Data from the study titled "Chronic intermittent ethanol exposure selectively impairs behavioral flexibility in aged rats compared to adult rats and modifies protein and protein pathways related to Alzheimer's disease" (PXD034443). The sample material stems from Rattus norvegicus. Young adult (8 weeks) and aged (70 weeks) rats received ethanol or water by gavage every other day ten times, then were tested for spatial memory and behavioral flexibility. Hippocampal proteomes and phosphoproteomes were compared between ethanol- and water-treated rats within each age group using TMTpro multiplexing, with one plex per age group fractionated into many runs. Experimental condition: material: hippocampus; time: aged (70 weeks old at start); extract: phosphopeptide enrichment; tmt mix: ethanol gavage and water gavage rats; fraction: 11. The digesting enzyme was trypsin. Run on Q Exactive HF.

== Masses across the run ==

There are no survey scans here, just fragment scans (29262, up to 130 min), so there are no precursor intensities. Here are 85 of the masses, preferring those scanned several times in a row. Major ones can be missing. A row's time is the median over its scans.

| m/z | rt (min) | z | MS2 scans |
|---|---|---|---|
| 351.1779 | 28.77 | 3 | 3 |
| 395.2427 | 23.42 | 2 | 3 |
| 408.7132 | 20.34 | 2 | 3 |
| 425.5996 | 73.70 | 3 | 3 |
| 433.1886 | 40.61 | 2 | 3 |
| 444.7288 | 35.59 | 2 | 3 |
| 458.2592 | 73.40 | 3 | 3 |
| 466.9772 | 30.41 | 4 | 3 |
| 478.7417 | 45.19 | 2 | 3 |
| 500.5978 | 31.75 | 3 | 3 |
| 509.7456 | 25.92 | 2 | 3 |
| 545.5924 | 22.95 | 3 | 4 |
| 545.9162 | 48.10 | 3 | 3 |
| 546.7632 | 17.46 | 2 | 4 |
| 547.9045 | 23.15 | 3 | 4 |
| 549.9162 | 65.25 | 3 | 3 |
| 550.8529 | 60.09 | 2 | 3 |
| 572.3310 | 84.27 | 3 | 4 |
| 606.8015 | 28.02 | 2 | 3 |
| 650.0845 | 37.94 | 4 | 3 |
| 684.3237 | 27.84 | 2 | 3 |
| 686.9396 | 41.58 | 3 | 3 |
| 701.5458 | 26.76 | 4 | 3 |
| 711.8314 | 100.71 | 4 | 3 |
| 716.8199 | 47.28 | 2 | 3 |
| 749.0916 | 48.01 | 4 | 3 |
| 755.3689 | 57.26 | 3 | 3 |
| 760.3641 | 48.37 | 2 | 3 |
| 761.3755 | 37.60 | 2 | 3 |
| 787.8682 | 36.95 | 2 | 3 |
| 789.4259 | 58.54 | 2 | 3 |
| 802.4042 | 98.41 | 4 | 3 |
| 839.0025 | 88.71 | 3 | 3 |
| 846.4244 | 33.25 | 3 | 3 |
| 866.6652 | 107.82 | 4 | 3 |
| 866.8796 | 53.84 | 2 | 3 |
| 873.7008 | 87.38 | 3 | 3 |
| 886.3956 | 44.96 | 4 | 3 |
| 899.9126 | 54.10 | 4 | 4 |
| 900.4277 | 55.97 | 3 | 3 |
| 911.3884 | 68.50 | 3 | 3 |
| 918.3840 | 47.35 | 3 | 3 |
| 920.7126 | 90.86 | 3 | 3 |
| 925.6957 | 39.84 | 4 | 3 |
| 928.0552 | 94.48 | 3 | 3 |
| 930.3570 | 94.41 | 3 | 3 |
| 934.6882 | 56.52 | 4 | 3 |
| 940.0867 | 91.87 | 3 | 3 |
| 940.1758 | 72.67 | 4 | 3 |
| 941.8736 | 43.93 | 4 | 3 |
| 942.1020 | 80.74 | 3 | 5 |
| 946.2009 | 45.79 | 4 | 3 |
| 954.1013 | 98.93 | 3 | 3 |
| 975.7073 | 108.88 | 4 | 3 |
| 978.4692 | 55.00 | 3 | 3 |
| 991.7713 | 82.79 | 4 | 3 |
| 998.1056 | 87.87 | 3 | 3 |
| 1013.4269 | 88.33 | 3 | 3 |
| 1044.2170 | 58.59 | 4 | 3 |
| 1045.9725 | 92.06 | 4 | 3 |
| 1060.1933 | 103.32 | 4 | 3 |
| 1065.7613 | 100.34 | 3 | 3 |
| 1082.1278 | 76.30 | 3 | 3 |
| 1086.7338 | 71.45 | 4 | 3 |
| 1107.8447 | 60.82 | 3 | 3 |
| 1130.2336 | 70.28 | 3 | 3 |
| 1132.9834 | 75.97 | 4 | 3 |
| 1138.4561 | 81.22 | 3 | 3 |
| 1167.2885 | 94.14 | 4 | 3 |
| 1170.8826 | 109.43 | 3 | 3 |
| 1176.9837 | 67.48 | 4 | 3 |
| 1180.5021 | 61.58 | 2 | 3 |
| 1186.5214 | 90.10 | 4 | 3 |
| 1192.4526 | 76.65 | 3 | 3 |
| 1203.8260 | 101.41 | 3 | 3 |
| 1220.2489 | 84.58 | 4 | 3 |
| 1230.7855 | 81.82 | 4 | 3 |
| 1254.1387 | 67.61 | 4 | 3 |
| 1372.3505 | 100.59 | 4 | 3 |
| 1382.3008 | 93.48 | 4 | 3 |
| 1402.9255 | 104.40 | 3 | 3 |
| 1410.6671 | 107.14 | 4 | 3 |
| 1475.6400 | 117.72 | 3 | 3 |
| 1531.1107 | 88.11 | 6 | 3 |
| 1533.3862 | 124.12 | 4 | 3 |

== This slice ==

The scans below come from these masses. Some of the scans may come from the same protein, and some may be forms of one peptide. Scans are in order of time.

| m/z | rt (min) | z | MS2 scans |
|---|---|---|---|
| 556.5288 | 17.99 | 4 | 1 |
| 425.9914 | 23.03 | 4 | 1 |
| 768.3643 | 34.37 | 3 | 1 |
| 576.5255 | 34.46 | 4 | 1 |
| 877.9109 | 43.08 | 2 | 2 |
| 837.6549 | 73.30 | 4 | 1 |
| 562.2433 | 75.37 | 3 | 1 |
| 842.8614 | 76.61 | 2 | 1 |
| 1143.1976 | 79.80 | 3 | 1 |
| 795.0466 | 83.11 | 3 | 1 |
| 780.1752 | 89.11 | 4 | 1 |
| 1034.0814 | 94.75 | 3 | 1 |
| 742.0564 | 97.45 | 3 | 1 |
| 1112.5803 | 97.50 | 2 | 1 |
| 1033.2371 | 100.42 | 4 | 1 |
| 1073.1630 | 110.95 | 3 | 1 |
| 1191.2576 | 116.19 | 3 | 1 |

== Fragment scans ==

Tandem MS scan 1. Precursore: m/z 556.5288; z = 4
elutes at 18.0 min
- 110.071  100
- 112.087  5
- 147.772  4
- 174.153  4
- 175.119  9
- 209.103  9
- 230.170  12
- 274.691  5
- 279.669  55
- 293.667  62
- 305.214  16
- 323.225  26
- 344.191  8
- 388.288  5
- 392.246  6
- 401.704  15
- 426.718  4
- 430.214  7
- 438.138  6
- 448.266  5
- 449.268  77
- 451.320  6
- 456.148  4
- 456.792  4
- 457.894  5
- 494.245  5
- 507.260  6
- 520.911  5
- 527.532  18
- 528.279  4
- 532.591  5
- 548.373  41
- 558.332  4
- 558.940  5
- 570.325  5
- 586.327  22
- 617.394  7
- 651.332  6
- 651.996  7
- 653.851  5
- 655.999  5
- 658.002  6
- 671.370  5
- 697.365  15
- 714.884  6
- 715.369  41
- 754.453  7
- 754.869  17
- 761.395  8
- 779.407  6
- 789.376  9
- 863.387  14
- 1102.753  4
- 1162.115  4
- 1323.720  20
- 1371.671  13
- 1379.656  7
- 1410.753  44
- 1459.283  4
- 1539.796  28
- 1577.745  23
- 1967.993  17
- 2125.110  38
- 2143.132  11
Assignment: [+304.2071]-SGHESGQNNRHS[+79.9663]PK[+304.2071] (almost certain)
From: Neurabin-1 (Ppp1r9a, O35867)
Explained peaks: imm. H = 110.071, imm. R-NH3 = 112.087, y2++ = 274.691, b3++ = 293.667, cleaved tag = 305.214, b1 = 392.246, b5++ = 401.704, y4++ = 426.718, b6++ = 430.214, b2 = 449.268, y1 = 451.320, b10+++ = 457.894, b7++ = 494.245, y2 = 548.373, a3 = 558.332, b3 = 586.327, y3-H3PO4 = 617.394, b4-H2O = 697.365, b4 = 715.369, y4-H3PO4 = 754.453, b11++ = 754.869, b12-H3PO4++ = 789.376, y9-H3PO4 = 1323.720, b10 = 1371.671, y10-H3PO4 = 1410.753, y11-H3PO4 = 1539.796, b12-H3PO4 = 1577.745

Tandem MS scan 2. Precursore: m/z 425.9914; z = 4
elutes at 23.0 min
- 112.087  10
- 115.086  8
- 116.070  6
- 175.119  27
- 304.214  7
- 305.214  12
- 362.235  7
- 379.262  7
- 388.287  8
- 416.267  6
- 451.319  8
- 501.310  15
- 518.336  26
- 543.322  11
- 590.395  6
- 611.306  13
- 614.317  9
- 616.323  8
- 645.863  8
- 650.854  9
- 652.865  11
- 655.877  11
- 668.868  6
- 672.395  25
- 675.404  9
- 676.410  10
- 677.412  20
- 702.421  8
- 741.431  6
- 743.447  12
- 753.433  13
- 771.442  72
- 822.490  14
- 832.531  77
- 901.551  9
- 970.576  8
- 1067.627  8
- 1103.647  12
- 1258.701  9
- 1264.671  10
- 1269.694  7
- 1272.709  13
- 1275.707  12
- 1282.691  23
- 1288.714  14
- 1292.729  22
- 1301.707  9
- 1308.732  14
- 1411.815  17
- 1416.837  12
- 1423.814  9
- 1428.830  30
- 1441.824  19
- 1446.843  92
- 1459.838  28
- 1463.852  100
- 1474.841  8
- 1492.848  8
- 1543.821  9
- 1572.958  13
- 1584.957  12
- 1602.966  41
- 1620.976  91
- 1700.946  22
Assignment: [+304.2071]-GRPSS[+79.9663]PQK[+304.2071]R (almost certain)
From: Neurabin-1 (Ppp1r9a, O35867)
Explained peaks: imm. R-NH3 = 112.087, y1 = 175.119, y2++ = 304.214, cleaved tag = 305.214, b1 = 362.235, b2-NH3 = 501.310, b2 = 518.336, y7-H3PO4++ = 543.322, y2-NH3 = 590.395, b4 = 702.421, b5-H3PO4 = 771.442, y4 = 832.531, y5-H3PO4 = 901.551, parent = 1700.946

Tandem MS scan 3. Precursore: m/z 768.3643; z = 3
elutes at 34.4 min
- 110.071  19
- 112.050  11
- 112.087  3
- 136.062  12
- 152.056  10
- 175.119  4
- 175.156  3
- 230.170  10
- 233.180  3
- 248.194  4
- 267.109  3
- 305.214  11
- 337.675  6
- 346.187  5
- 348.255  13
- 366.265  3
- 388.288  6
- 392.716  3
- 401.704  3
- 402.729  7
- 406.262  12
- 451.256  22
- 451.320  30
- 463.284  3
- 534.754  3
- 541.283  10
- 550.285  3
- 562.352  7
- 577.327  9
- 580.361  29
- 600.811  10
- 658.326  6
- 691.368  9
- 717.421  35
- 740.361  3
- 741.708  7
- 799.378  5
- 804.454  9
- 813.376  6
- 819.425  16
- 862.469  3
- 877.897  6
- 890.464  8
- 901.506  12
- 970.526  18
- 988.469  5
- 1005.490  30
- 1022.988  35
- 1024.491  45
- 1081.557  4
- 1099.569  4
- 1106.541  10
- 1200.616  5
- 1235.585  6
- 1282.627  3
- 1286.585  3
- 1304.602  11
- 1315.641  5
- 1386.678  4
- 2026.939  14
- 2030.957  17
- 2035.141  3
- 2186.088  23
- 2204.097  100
Assignment: [+304.2071]-TGNNQADTES[+79.9663]PSHEK[+304.2071] (almost certain)
From: Voltage-dependent L-type calcium channel subunit alpha-1C (Cacna1c, P22002)
Explained peaks: imm. H = 110.071, internal HE = 267.109, cleaved tag = 305.214, y4++ = 402.729, b1 = 406.262, y5++ = 451.256, y1 = 451.320, b2 = 463.284, y6++ = 534.754, y7-H3PO4++ = 550.285, y2-H2O = 562.352, b3 = 577.327, y2 = 580.361, y8-H3PO4++ = 600.811, y9-H3PO4++ = 658.326, b4 = 691.368, y3 = 717.421, y4 = 804.454, b13-H3PO4++ = 813.376, b5 = 819.425, a6 = 862.469, b14-H3PO4++ = 877.897, b6 = 890.464, y5 = 901.506, y6-H3PO4 = 970.526, b7-NH3 = 988.469, b7 = 1005.490, y7-H3PO4 = 1099.569, b8 = 1106.541, y8-H3PO4 = 1200.616, b9 = 1235.585, b10-H3PO4 = 1304.602, y9-H3PO4 = 1315.641, y10-H3PO4 = 1386.678

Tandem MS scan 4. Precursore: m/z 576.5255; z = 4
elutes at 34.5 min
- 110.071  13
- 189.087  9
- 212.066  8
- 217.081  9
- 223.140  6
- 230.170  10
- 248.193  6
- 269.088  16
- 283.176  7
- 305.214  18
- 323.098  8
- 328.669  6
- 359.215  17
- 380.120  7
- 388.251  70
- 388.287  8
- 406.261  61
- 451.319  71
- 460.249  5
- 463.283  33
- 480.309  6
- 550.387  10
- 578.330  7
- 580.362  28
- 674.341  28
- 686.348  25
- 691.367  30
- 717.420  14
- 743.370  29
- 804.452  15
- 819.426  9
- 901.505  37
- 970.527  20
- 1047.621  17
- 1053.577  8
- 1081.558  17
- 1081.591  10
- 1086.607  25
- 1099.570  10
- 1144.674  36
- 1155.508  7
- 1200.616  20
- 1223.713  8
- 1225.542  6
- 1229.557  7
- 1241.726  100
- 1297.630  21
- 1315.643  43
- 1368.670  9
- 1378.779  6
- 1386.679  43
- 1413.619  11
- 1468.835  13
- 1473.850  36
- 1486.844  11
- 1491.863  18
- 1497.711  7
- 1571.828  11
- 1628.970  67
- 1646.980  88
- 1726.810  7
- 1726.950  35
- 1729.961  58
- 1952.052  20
The same neutral mass as scan 3, at another charge and at about the same time. The peaks in common include scan 3's b2, b4, b5, y1, y2, y3, y4 and y5.
Assignment: [+304.2071]-TGNNQADTES[+79.9663]PSHEK[+304.2071] (almost certain)
From: Voltage-dependent L-type calcium channel subunit alpha-1C (Cacna1c, P22002)
Explained peaks: imm. H = 110.071, cleaved tag = 305.214, y3++ = 359.215, b1 = 406.261, y1 = 451.319, b2 = 463.283, y2 = 580.362, b4-NH3 = 674.341, b4 = 691.367, y3 = 717.420, y4 = 804.452, b5 = 819.426, y5 = 901.505, y6-H3PO4 = 970.527, y7-H3PO4 = 1099.570, y8-H3PO4 = 1200.616, y9-H3PO4 = 1315.643, y10-H3PO4 = 1386.679, y9 = 1413.619

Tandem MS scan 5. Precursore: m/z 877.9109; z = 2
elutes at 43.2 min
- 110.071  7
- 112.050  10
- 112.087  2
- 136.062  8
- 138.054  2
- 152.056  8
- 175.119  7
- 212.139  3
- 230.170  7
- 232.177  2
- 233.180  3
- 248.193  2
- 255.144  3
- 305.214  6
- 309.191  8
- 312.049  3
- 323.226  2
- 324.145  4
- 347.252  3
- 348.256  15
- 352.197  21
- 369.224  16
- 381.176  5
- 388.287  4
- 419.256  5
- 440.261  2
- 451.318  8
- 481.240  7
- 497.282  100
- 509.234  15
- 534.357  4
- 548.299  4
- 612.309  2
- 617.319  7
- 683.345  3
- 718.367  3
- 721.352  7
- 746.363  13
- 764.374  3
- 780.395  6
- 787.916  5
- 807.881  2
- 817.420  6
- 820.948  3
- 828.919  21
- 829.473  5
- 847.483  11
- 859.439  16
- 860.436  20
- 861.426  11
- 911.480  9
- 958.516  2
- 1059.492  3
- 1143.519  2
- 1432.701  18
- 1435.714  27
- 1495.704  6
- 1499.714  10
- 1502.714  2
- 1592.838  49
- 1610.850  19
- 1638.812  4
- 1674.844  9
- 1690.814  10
Assignment: [+304.2071]-NES[+79.9663]EPSEM[+15.9949]K[+304.2071] (more likely than not); or [+304.2071]-NESEPS[+79.9663]EM[+15.9949]K[+304.2071] (less likely)
These differ only in where the modification sits.
From: Rho GTPase activating protein 32 (Arhgap32, A0ABK0LN08)
Explained peaks for the leading candidate: cleaved tag = 305.214, b1 = 419.256, y1 = 451.318, y2-CH4SO = 534.357, b2 = 548.299, b3-H3PO4 = 617.319, b4-H3PO4 = 746.363, parent-H3PO4++ = 828.919, y5-CH4SO = 847.483, y5 = 911.480, b7-H3PO4 = 1059.492, y7-CH4SO = 1143.519

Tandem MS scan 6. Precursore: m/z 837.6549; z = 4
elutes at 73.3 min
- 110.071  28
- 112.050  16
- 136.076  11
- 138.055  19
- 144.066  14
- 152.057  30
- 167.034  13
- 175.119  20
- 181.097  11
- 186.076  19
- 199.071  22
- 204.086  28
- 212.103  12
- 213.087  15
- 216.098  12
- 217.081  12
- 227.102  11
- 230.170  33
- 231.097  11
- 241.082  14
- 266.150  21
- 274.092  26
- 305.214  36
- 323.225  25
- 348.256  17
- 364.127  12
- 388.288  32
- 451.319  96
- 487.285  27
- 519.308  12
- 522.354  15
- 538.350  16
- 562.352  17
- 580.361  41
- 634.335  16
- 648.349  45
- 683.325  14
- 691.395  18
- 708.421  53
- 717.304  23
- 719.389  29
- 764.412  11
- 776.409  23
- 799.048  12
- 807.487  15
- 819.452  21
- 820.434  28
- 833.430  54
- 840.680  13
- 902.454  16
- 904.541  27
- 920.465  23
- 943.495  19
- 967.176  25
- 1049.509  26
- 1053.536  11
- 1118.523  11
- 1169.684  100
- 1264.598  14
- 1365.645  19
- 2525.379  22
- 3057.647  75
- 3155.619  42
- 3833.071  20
Assignment: [+304.2071]-DVEAGGSQSQTPGSTASSEPVS[+79.9663]PVQEK[+304.2071] (almost certain)
From: Rho GTPase activating protein 32 (Arhgap32, A0ABK0LN08)
Explained peaks: internal SE-H2O = 199.071, internal SQ = 216.098, internal SE = 217.081, internal EP = 227.102, cleaved tag = 305.214, internal PVS[+79.9663] = 364.127, y1 = 451.319, y6-H3PO4++ = 487.285, b2 = 519.308, y2-H2O = 562.352, y2 = 580.361, y8++ = 634.335, b3 = 648.349, y3-NH3 = 691.395, y3 = 708.421, b4 = 719.389, b5 = 776.409, y4 = 807.487, b6 = 833.430, b7-H2O = 902.454, y5 = 904.541, b7 = 920.465, y16-H3PO4++ = 943.495, y6-H2O = 1053.536, b9-NH3 = 1118.523, y8-H3PO4 = 1169.684

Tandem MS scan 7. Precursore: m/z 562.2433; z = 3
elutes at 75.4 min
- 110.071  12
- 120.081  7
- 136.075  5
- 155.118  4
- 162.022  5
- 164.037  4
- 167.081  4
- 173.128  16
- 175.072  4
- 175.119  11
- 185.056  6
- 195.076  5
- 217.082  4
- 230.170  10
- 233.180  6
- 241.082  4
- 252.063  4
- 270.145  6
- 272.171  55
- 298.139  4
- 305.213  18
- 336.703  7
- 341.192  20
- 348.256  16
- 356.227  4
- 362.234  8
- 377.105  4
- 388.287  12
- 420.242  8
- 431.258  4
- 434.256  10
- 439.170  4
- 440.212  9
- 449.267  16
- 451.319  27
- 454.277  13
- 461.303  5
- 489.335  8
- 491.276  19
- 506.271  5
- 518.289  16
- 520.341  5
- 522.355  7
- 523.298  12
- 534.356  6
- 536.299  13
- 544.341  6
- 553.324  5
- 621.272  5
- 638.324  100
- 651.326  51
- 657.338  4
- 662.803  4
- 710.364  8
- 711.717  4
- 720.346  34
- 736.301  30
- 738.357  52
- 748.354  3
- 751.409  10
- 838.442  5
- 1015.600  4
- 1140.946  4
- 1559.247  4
Assignment: [+304.2071]-GSSDSLDS[+79.9663]LS[+79.9663]PR (almost certain)
From: Neurabin-1 (Ppp1r9a, O35867)
Explained peaks: internal SS = 175.072, y1 = 175.119, y2 = 272.171, cleaved tag = 305.213, y3-H3PO4 = 341.192, b1 = 362.234, b2-H2O = 431.258, y3 = 439.170, b2 = 449.267, y4-H3PO4 = 454.277, b3-H2O = 518.289, b3 = 536.299, y5-H3PO4 = 621.272, b4 = 651.326, a5 = 710.364, b5-H2O = 720.346, y6-H3PO4 = 736.301, b5 = 738.357

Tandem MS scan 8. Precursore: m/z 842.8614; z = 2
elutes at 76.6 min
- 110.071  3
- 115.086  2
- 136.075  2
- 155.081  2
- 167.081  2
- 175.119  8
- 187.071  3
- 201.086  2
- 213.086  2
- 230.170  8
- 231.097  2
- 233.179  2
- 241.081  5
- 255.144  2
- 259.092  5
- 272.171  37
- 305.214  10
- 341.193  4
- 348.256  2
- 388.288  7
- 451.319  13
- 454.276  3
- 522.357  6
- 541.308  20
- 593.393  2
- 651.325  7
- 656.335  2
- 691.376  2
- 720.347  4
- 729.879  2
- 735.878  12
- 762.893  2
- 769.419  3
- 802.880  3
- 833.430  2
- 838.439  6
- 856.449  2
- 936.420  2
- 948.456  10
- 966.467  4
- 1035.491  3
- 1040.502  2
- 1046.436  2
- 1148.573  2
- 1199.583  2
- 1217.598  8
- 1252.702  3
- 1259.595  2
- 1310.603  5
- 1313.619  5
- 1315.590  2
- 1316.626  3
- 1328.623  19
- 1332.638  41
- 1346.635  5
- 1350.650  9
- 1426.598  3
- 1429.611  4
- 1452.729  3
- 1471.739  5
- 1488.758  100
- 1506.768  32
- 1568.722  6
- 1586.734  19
The same neutral mass as scan 7, at another charge. A modification may sit on another residue here, which would move the fragments between the two sites. Recurring here: that scan's b4, y1 and y2.
Assignment: [+304.2071]-GSSDS[+79.9663]LDSLS[+79.9663]PR (highly likely); or [+304.2071]-GSS[+79.9663]DSLDSLS[+79.9663]PR (less likely)
These differ only in where the modification sits.
From: Neurabin-1 (Ppp1r9a, O35867)
Explained peaks for the leading candidate: y1 = 175.119, y2-NH3 = 255.144, y2 = 272.171, cleaved tag = 305.214, y3-H3PO4 = 341.193, y4-H3PO4 = 454.276, y5-H3PO4 = 541.308, b4 = 651.325, y6-H3PO4 = 656.335, b5-H3PO4 = 720.347, y7-H3PO4 = 769.419, b6-H3PO4 = 833.430, y8-H3PO4 = 936.420, b7-H3PO4 = 948.456, b8-H3PO4 = 1035.491, b7 = 1046.436, b9-H3PO4 = 1148.573, b10-H3PO4 = 1315.590

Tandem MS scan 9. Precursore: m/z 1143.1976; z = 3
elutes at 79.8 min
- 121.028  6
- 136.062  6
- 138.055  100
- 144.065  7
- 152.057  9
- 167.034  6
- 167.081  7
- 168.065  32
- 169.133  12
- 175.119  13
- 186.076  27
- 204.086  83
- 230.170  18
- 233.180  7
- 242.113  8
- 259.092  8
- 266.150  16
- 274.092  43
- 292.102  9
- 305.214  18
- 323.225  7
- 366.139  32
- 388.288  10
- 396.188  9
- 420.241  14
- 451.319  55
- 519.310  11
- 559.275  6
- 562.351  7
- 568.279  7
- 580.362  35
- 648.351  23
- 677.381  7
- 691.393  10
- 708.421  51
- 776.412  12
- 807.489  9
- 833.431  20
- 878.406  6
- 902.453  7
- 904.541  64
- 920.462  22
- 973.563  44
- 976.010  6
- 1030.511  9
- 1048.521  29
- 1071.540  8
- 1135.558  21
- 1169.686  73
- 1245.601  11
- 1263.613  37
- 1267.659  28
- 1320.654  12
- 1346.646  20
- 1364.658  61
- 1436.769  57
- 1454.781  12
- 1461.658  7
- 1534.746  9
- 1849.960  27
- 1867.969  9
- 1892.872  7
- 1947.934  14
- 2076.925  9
Assignment: [+304.2071]-DVEAGGSQSQTPGSTAS[+79.9663]SEPVS[+79.9663]PVQEK[+304.2071] (less likely); or [+304.2071]-DVEAGGSQSQTPGSTASS[+79.9663]EPVS[+79.9663]PVQEK[+304.2071] (less likely); or [+304.2071]-DVEAGGSQSQTPGS[+79.9663]TASSEPVS[+79.9663]PVQEK[+304.2071] (less likely); or [+304.2071]-DVEAGGSQSQTPGST[+79.9663]ASSEPVS[+79.9663]PVQEK[+304.2071] (less likely)
These differ only in where the modification sits.
From: Rho GTPase activating protein 32 (Arhgap32, A0ABK0LN08)
Explained peaks for the leading candidate: internal PGS = 242.113, cleaved tag = 305.214, b1 = 420.241, y1 = 451.319, b2 = 519.310, y2-H2O = 562.351, y2 = 580.362, b3 = 648.351, y3-NH3 = 691.393, y3 = 708.421, b5 = 776.412, y4 = 807.489, b6 = 833.431, b7-H2O = 902.453, y5 = 904.541, b7 = 920.462, y6-H3PO4 = 973.563, b8-H2O = 1030.511, b8 = 1048.521, y6 = 1071.540, b9 = 1135.558, y8-H3PO4 = 1169.686, b10-H2O = 1245.601, b10 = 1263.613, y8 = 1267.659, b11-H2O = 1346.646, b11 = 1364.658

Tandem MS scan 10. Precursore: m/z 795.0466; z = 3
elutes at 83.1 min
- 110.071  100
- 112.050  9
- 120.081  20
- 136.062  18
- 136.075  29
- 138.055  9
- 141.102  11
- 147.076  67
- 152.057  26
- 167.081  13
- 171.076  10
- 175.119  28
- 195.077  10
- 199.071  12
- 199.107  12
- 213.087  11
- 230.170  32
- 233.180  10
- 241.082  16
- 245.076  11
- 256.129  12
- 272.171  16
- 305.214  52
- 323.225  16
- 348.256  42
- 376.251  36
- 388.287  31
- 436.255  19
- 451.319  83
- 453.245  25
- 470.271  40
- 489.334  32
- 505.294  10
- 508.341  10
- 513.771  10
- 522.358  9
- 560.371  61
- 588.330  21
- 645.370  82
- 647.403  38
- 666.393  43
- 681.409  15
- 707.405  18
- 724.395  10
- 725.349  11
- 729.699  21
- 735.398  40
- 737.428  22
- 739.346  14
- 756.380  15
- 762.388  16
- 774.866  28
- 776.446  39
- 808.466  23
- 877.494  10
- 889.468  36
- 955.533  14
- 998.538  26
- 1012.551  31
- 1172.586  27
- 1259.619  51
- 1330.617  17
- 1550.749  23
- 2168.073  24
Assignment: [+304.2071]-AET[+79.9663]FPGHSC[+57.0215]GFAAPVPPTR (almost certain)
From: Rho GTPase activating protein 32 (Arhgap32, A0ABK0LN08)
Explained peaks: imm. H = 110.071, imm. F = 120.081, y1 = 175.119, internal PT = 199.107, cleaved tag = 305.214, a1 = 348.256, b1 = 376.251, y4-NH3 = 453.245, y4 = 470.271, b2 = 505.294, b7-H3PO4++ = 513.771, b3-H3PO4 = 588.330, y6 = 666.393, b4-H3PO4 = 735.398, y7 = 737.428, b11-H3PO4++ = 739.346, parent-H3PO4+++ = 762.388, b12-H3PO4++ = 774.866, y8 = 808.466, b6-H3PO4 = 889.468, y9 = 955.533, y10 = 1012.551, y11 = 1172.586, y12 = 1259.619, b10-H3PO4 = 1330.617, y15 = 1550.749

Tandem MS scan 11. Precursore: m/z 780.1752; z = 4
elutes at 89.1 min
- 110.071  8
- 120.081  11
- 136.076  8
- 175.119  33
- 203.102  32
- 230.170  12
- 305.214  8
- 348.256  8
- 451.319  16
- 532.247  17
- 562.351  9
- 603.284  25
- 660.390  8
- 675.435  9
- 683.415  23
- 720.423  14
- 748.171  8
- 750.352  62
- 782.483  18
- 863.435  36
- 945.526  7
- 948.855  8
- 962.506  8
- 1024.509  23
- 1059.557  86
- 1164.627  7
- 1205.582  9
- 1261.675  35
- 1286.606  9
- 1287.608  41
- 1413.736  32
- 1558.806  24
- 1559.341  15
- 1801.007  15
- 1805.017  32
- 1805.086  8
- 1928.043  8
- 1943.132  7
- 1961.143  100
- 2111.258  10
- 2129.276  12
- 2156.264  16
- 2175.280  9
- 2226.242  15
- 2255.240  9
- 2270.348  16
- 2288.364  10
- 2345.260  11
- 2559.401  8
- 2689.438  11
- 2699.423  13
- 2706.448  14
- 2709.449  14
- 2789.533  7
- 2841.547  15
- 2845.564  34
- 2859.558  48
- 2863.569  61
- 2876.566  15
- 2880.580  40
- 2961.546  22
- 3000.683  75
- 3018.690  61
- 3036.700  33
Assignment: [+304.2071]-GVTIPYRPK[+304.2071]PSSS[+79.9663]PVIFAGGQDR (more likely than not); or [+304.2071]-GVTIPYRPK[+304.2071]PSS[+79.9663]SPVIFAGGQDR (less likely); or [+304.2071]-GVTIPYRPK[+304.2071]PS[+79.9663]SSPVIFAGGQDR (less likely)
These differ only in where the modification sits.
From: Poly(rC) binding protein 2 (Pcbp2, A0A0G2QC00)
Explained peaks for the leading candidate: imm. F = 120.081, imm. Y = 136.076, y1 = 175.119, cleaved tag = 305.214, y5 = 532.247, b3 = 562.351, y6 = 603.284, b4 = 675.435, y7 = 750.352, y8 = 863.435, y9 = 962.506, y10 = 1059.557, parent++ = 1559.341, b11 = 1805.086, b13-H3PO4 = 1961.143, b15 = 2255.240, b16-H3PO4 = 2270.348, y19-H3PO4 = 2345.260, y21-H3PO4 = 2559.401, b22-H3PO4 = 2845.564

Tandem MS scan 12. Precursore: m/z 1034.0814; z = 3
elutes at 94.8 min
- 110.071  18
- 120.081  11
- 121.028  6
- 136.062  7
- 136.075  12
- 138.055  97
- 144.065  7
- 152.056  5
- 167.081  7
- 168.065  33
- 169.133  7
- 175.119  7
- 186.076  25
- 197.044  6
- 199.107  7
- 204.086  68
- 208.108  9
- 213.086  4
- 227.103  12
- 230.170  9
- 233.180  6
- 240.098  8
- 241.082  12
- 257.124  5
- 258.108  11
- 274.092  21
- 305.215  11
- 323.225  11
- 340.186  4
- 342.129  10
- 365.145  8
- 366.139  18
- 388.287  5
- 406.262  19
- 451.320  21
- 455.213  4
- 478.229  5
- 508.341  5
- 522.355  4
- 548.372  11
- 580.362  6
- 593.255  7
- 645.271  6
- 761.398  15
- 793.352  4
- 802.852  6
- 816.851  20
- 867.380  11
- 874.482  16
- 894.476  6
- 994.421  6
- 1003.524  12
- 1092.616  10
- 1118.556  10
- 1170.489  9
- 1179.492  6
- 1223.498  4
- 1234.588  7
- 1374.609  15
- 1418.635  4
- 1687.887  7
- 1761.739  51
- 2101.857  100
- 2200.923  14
Assignment: [+304.2071]-DEEDRYFDEEEPEDVSS[+79.9663]PELDGD (more likely than not); or [+304.2071]-DEEDRYFDEEEPEDVS[+79.9663]SPELDGD (less likely)
These differ only in where the modification sits.
From: Coiled-coil domain containing 97 (Ccdc97, D4A4L2)
Explained peaks for the leading candidate: imm. F = 120.081, imm. Y = 136.075, cleaved tag = 305.215, y6 = 645.271, b4 = 793.352, b10++ = 816.851, b13++ = 994.421, b17-H3PO4++ = 1179.492, b8 = 1374.609, b11 = 1761.739

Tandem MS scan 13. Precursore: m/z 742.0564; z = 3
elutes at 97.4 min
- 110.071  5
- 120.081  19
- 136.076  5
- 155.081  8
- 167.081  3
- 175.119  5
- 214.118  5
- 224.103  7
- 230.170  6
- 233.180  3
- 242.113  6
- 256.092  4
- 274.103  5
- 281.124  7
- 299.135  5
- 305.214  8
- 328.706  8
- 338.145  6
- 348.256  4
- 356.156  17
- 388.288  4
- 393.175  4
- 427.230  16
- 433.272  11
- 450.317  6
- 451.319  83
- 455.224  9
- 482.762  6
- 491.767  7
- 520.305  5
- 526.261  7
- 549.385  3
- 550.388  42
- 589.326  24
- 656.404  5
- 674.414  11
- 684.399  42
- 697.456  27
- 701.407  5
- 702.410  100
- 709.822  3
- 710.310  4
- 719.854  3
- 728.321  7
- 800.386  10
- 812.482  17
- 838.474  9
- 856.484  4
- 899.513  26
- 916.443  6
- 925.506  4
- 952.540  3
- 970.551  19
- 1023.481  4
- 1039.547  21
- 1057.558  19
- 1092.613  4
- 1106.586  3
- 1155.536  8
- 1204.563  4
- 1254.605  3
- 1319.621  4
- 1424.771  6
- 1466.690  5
Assignment: [+304.2071]-QSS[+79.9663]LPGSGGVASDFVK[+304.2071] (almost certain)
From: non-specific serine/threonine protein kinase (Wnk2, A0A0G2KAS8)
Explained peaks: imm. F = 120.081, internal PG = 155.081, internal GGV = 214.118, internal PGS-H2O = 224.103, internal PGS = 242.113, internal ASD-H2O = 256.092, internal ASD = 274.103, internal PGSG = 299.135, cleaved tag = 305.214, internal PGSGG = 356.156, b1 = 433.272, y1 = 451.319, internal PGSGGV = 455.224, b2 = 520.305, y2 = 550.388, b3-H3PO4 = 589.326, y3 = 697.456, b4-H3PO4 = 702.410, b4 = 800.386, y4 = 812.482, b6-H3PO4 = 856.484, y5 = 899.513, y6-H2O = 952.540, y6 = 970.551, b7-H2O = 1023.481, b9-H3PO4 = 1057.558, b9 = 1155.536, b10 = 1254.605, y12 = 1424.771

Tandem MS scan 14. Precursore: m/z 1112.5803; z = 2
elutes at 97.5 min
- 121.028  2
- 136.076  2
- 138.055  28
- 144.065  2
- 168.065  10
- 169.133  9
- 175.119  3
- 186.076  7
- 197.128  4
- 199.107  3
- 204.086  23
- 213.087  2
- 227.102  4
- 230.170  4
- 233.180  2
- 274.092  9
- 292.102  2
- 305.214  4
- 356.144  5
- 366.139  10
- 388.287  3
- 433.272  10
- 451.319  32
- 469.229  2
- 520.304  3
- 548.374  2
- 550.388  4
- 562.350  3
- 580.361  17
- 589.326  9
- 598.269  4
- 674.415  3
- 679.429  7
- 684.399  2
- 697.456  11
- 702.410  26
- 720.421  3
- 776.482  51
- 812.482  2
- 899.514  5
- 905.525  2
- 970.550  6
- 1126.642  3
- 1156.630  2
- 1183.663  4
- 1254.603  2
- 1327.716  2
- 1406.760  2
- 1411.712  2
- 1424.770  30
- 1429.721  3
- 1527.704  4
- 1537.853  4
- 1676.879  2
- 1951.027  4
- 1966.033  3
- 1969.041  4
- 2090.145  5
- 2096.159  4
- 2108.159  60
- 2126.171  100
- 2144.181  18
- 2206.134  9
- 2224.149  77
The same neutral mass as scan 13, at another charge and at about the same time. Recurring here: that scan's b10, y1, y2, y3, y4, y5, y6 and y12.
Assignment: [+304.2071]-QSS[+79.9663]LPGSGGVASDFVK[+304.2071] (almost certain)
From: non-specific serine/threonine protein kinase (Wnk2, A0A0G2KAS8)
Explained peaks: cleaved tag = 305.214, b1 = 433.272, y1 = 451.319, b2 = 520.304, y2 = 550.388, b3-H3PO4 = 589.326, y3 = 697.456, b4-H3PO4 = 702.410, y4 = 812.482, y5 = 899.514, y6 = 970.550, y8 = 1126.642, b10-H3PO4 = 1156.630, y9 = 1183.663, b10 = 1254.603, y11 = 1327.716, y12-H2O = 1406.760, y12 = 1424.770, b13-H3PO4 = 1429.721, b13 = 1527.704, y13 = 1537.853, parent = 2224.149

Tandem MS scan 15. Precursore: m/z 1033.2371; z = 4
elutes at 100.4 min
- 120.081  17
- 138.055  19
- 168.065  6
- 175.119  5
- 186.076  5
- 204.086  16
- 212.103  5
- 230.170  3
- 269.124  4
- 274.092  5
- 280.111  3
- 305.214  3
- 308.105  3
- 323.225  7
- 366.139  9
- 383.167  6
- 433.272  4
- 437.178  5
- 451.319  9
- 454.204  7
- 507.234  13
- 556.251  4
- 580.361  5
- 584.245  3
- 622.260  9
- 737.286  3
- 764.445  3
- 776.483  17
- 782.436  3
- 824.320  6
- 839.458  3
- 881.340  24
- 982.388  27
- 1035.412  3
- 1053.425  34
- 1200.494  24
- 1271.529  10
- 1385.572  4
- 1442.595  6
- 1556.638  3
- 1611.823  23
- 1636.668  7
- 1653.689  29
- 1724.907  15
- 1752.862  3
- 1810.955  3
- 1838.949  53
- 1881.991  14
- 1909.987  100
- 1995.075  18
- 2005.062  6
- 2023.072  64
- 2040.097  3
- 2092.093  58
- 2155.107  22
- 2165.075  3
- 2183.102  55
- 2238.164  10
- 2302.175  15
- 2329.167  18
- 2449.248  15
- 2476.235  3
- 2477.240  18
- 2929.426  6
Assignment: [+304.2071]-C[+57.0215]RQTFIGHESDINAVAFFPNGYAFTTGSDDATC[+57.0215]R (about even)
From: Guanine nucleotide-binding protein G(I)/G(S)/G(T) subunit beta-2 (Gnb2, P54313), if the peptide is right
Explained peaks: imm. F = 120.081, y1 = 175.119, cleaved tag = 305.214, y4 = 507.234, y5 = 622.260, y6 = 737.286, y7 = 824.320, y8 = 881.340, y9 = 982.388, b19-H2O = 2477.240

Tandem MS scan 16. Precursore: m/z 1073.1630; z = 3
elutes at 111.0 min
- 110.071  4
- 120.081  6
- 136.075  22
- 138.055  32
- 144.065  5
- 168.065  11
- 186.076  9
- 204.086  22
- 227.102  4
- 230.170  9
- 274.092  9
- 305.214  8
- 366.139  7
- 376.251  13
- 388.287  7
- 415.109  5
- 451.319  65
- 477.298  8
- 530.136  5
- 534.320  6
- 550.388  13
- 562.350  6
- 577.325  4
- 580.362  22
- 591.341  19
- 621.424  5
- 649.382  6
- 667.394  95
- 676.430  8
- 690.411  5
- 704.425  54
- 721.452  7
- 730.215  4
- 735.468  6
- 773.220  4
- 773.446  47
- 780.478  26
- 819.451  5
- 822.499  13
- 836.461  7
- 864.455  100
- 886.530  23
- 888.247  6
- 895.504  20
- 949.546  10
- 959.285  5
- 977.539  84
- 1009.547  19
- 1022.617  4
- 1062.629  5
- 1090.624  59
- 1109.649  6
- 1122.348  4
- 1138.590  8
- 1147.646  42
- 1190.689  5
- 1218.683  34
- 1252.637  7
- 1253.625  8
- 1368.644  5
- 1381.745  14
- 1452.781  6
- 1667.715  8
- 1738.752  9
Assignment: [+304.2071]-ATGGLC[+57.0215]LLGAYADS[+79.9663]DDDENDISEK[+304.2071] (almost certain)
From: Formin-binding protein 4 (Fnbp4, A6HN70)
Explained peaks: imm. Y = 136.075, cleaved tag = 305.214, b1 = 376.251, y1 = 451.319, b2 = 477.298, b3 = 534.320, y2-H2O = 562.350, y2 = 580.362, b4 = 591.341, y3-H2O = 649.382, y3 = 667.394, a5 = 676.430, b5 = 704.425, y4 = 780.478, a6 = 836.461, b6 = 864.455, y5 = 895.504, a7 = 949.546, b7 = 977.539, y6 = 1009.547, a8 = 1062.629, b8 = 1090.624, y7 = 1138.590, b9 = 1147.646, a10 = 1190.689, b10 = 1218.683, y8 = 1253.625, y9 = 1368.644, b11 = 1381.745, b12 = 1452.781, y12-H3PO4 = 1667.715, y13-H3PO4 = 1738.752

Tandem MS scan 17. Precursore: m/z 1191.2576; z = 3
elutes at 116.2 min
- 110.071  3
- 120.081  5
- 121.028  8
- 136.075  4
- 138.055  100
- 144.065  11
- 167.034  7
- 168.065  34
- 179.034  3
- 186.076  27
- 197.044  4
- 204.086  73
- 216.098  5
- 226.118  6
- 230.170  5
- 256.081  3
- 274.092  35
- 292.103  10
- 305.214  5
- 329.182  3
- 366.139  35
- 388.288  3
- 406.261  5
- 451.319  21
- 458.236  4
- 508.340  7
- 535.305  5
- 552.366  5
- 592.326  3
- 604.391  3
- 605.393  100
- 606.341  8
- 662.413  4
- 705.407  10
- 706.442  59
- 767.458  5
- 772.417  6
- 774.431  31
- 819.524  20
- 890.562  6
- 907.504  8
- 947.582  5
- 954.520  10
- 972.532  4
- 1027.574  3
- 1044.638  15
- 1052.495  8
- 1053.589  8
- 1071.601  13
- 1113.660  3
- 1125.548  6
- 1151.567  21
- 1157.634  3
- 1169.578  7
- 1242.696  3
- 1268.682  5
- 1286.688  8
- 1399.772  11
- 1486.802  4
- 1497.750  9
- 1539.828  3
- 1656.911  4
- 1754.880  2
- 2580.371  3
Assignment: [+304.2071]-TEAVS[+79.9663]PTVSQLSAVFENSES[+79.9663]PGAITPGK[+304.2071] (highly likely); or [+304.2071]-TEAVS[+79.9663]PTVSQLSAVFENS[+79.9663]ESPGAITPGK[+304.2071] (less likely)
These differ only in where the modification sits.
From: Neurabin-1 (Ppp1r9a, O35867)
Explained peaks for the leading candidate: imm. F = 120.081, internal SQ = 216.098, internal PGA = 226.118, cleaved tag = 305.214, internal SQL = 329.182, b1 = 406.261, y1 = 451.319, y2 = 508.340, b2 = 535.305, y3 = 605.393, b3 = 606.341, b4 = 705.407, y4 = 706.442, b5-H3PO4 = 774.431, y5 = 819.524, y6 = 890.562, y7 = 947.582, b7-H3PO4 = 972.532, y8 = 1044.638, b7-H2O = 1052.495, b8-H3PO4 = 1071.601, y9-H3PO4 = 1113.660, b8-H2O = 1151.567, b8 = 1169.578, y10-H3PO4 = 1242.696, b10-H3PO4 = 1286.688, b11-H3PO4 = 1399.772, b12-H3PO4 = 1486.802, b11 = 1497.750, b14-H3PO4 = 1656.911, b14 = 1754.880

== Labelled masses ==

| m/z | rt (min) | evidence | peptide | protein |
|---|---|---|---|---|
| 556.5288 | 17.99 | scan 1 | [+304.2071]-SGHESGQNNRHS[+79.9663]PK[+304.2071] | Ppp1r9a |
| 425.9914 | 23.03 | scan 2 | [+304.2071]-GRPSS[+79.9663]PQK[+304.2071]R | Ppp1r9a |
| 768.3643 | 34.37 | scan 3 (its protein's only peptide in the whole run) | [+304.2071]-TGNNQADTES[+79.9663]PSHEK[+304.2071] | Cacna1c (rests on one peptide) |
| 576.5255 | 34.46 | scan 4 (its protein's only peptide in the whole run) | [+304.2071]-TGNNQADTES[+79.9663]PSHEK[+304.2071] | Cacna1c (rests on one peptide) |
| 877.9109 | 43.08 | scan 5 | [+304.2071]-NES[+79.9663]EPSEM[+15.9949]K[+304.2071] (site uncertain) | Arhgap32 |
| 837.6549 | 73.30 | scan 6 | [+304.2071]-DVEAGGSQSQTPGSTASSEPVS[+79.9663]PVQEK[+304.2071] | Arhgap32 |
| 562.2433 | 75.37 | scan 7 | [+304.2071]-GSSDSLDS[+79.9663]LS[+79.9663]PR | Ppp1r9a |
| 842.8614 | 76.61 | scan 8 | [+304.2071]-GSSDS[+79.9663]LDSLS[+79.9663]PR (site uncertain) | Ppp1r9a |
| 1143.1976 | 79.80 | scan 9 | [+304.2071]-DVEAGGSQSQTPGSTAS[+79.9663]SEPVS[+79.9663]PVQEK[+304.2071] (site uncertain) | Arhgap32 |
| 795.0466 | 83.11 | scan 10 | [+304.2071]-AET[+79.9663]FPGHSC[+57.0215]GFAAPVPPTR | Arhgap32 |
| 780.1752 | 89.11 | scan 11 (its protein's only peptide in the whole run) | [+304.2071]-GVTIPYRPK[+304.2071]PSSS[+79.9663]PVIFAGGQDR (site uncertain) | Pcbp2 (rests on one peptide) |
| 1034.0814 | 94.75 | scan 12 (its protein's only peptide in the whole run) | [+304.2071]-DEEDRYFDEEEPEDVSS[+79.9663]PELDGD (site uncertain) | Ccdc97 (rests on one peptide) |
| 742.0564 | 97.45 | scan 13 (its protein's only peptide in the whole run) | [+304.2071]-QSS[+79.9663]LPGSGGVASDFVK[+304.2071] | Wnk2 (rests on one peptide) |
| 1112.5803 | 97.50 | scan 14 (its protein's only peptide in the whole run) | [+304.2071]-QSS[+79.9663]LPGSGGVASDFVK[+304.2071] | Wnk2 (rests on one peptide) |
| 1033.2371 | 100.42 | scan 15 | [+304.2071]-C[+57.0215]RQTFIGHESDINAVAFFPNGYAFTTGSDDATC[+57.0215]R (uncertain) | Gnb2, if the peptide is right |
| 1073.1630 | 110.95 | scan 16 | [+304.2071]-ATGGLC[+57.0215]LLGAYADS[+79.9663]DDDENDISEK[+304.2071] | Fnbp4 |
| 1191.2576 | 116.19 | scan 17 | [+304.2071]-TEAVS[+79.9663]PTVSQLSAVFENSES[+79.9663]PGAITPGK[+304.2071] (site uncertain) | Ppp1r9a |

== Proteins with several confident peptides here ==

- Scans 1, 2, 7, 8 and 17: 4 peptides of Neurabin-1 (Ppp1r9a, O35867). These scans cover residues 91-99, 149-162 and 183-222 of its 1095 residues.
- Scans 5, 6, 9 and 10: 3 peptides of Rho GTPase activating protein 32 (Arhgap32, A0ABK0LN08). These scans cover residues 705-713, 860-886 and 1426-1444 of its 2112 residues.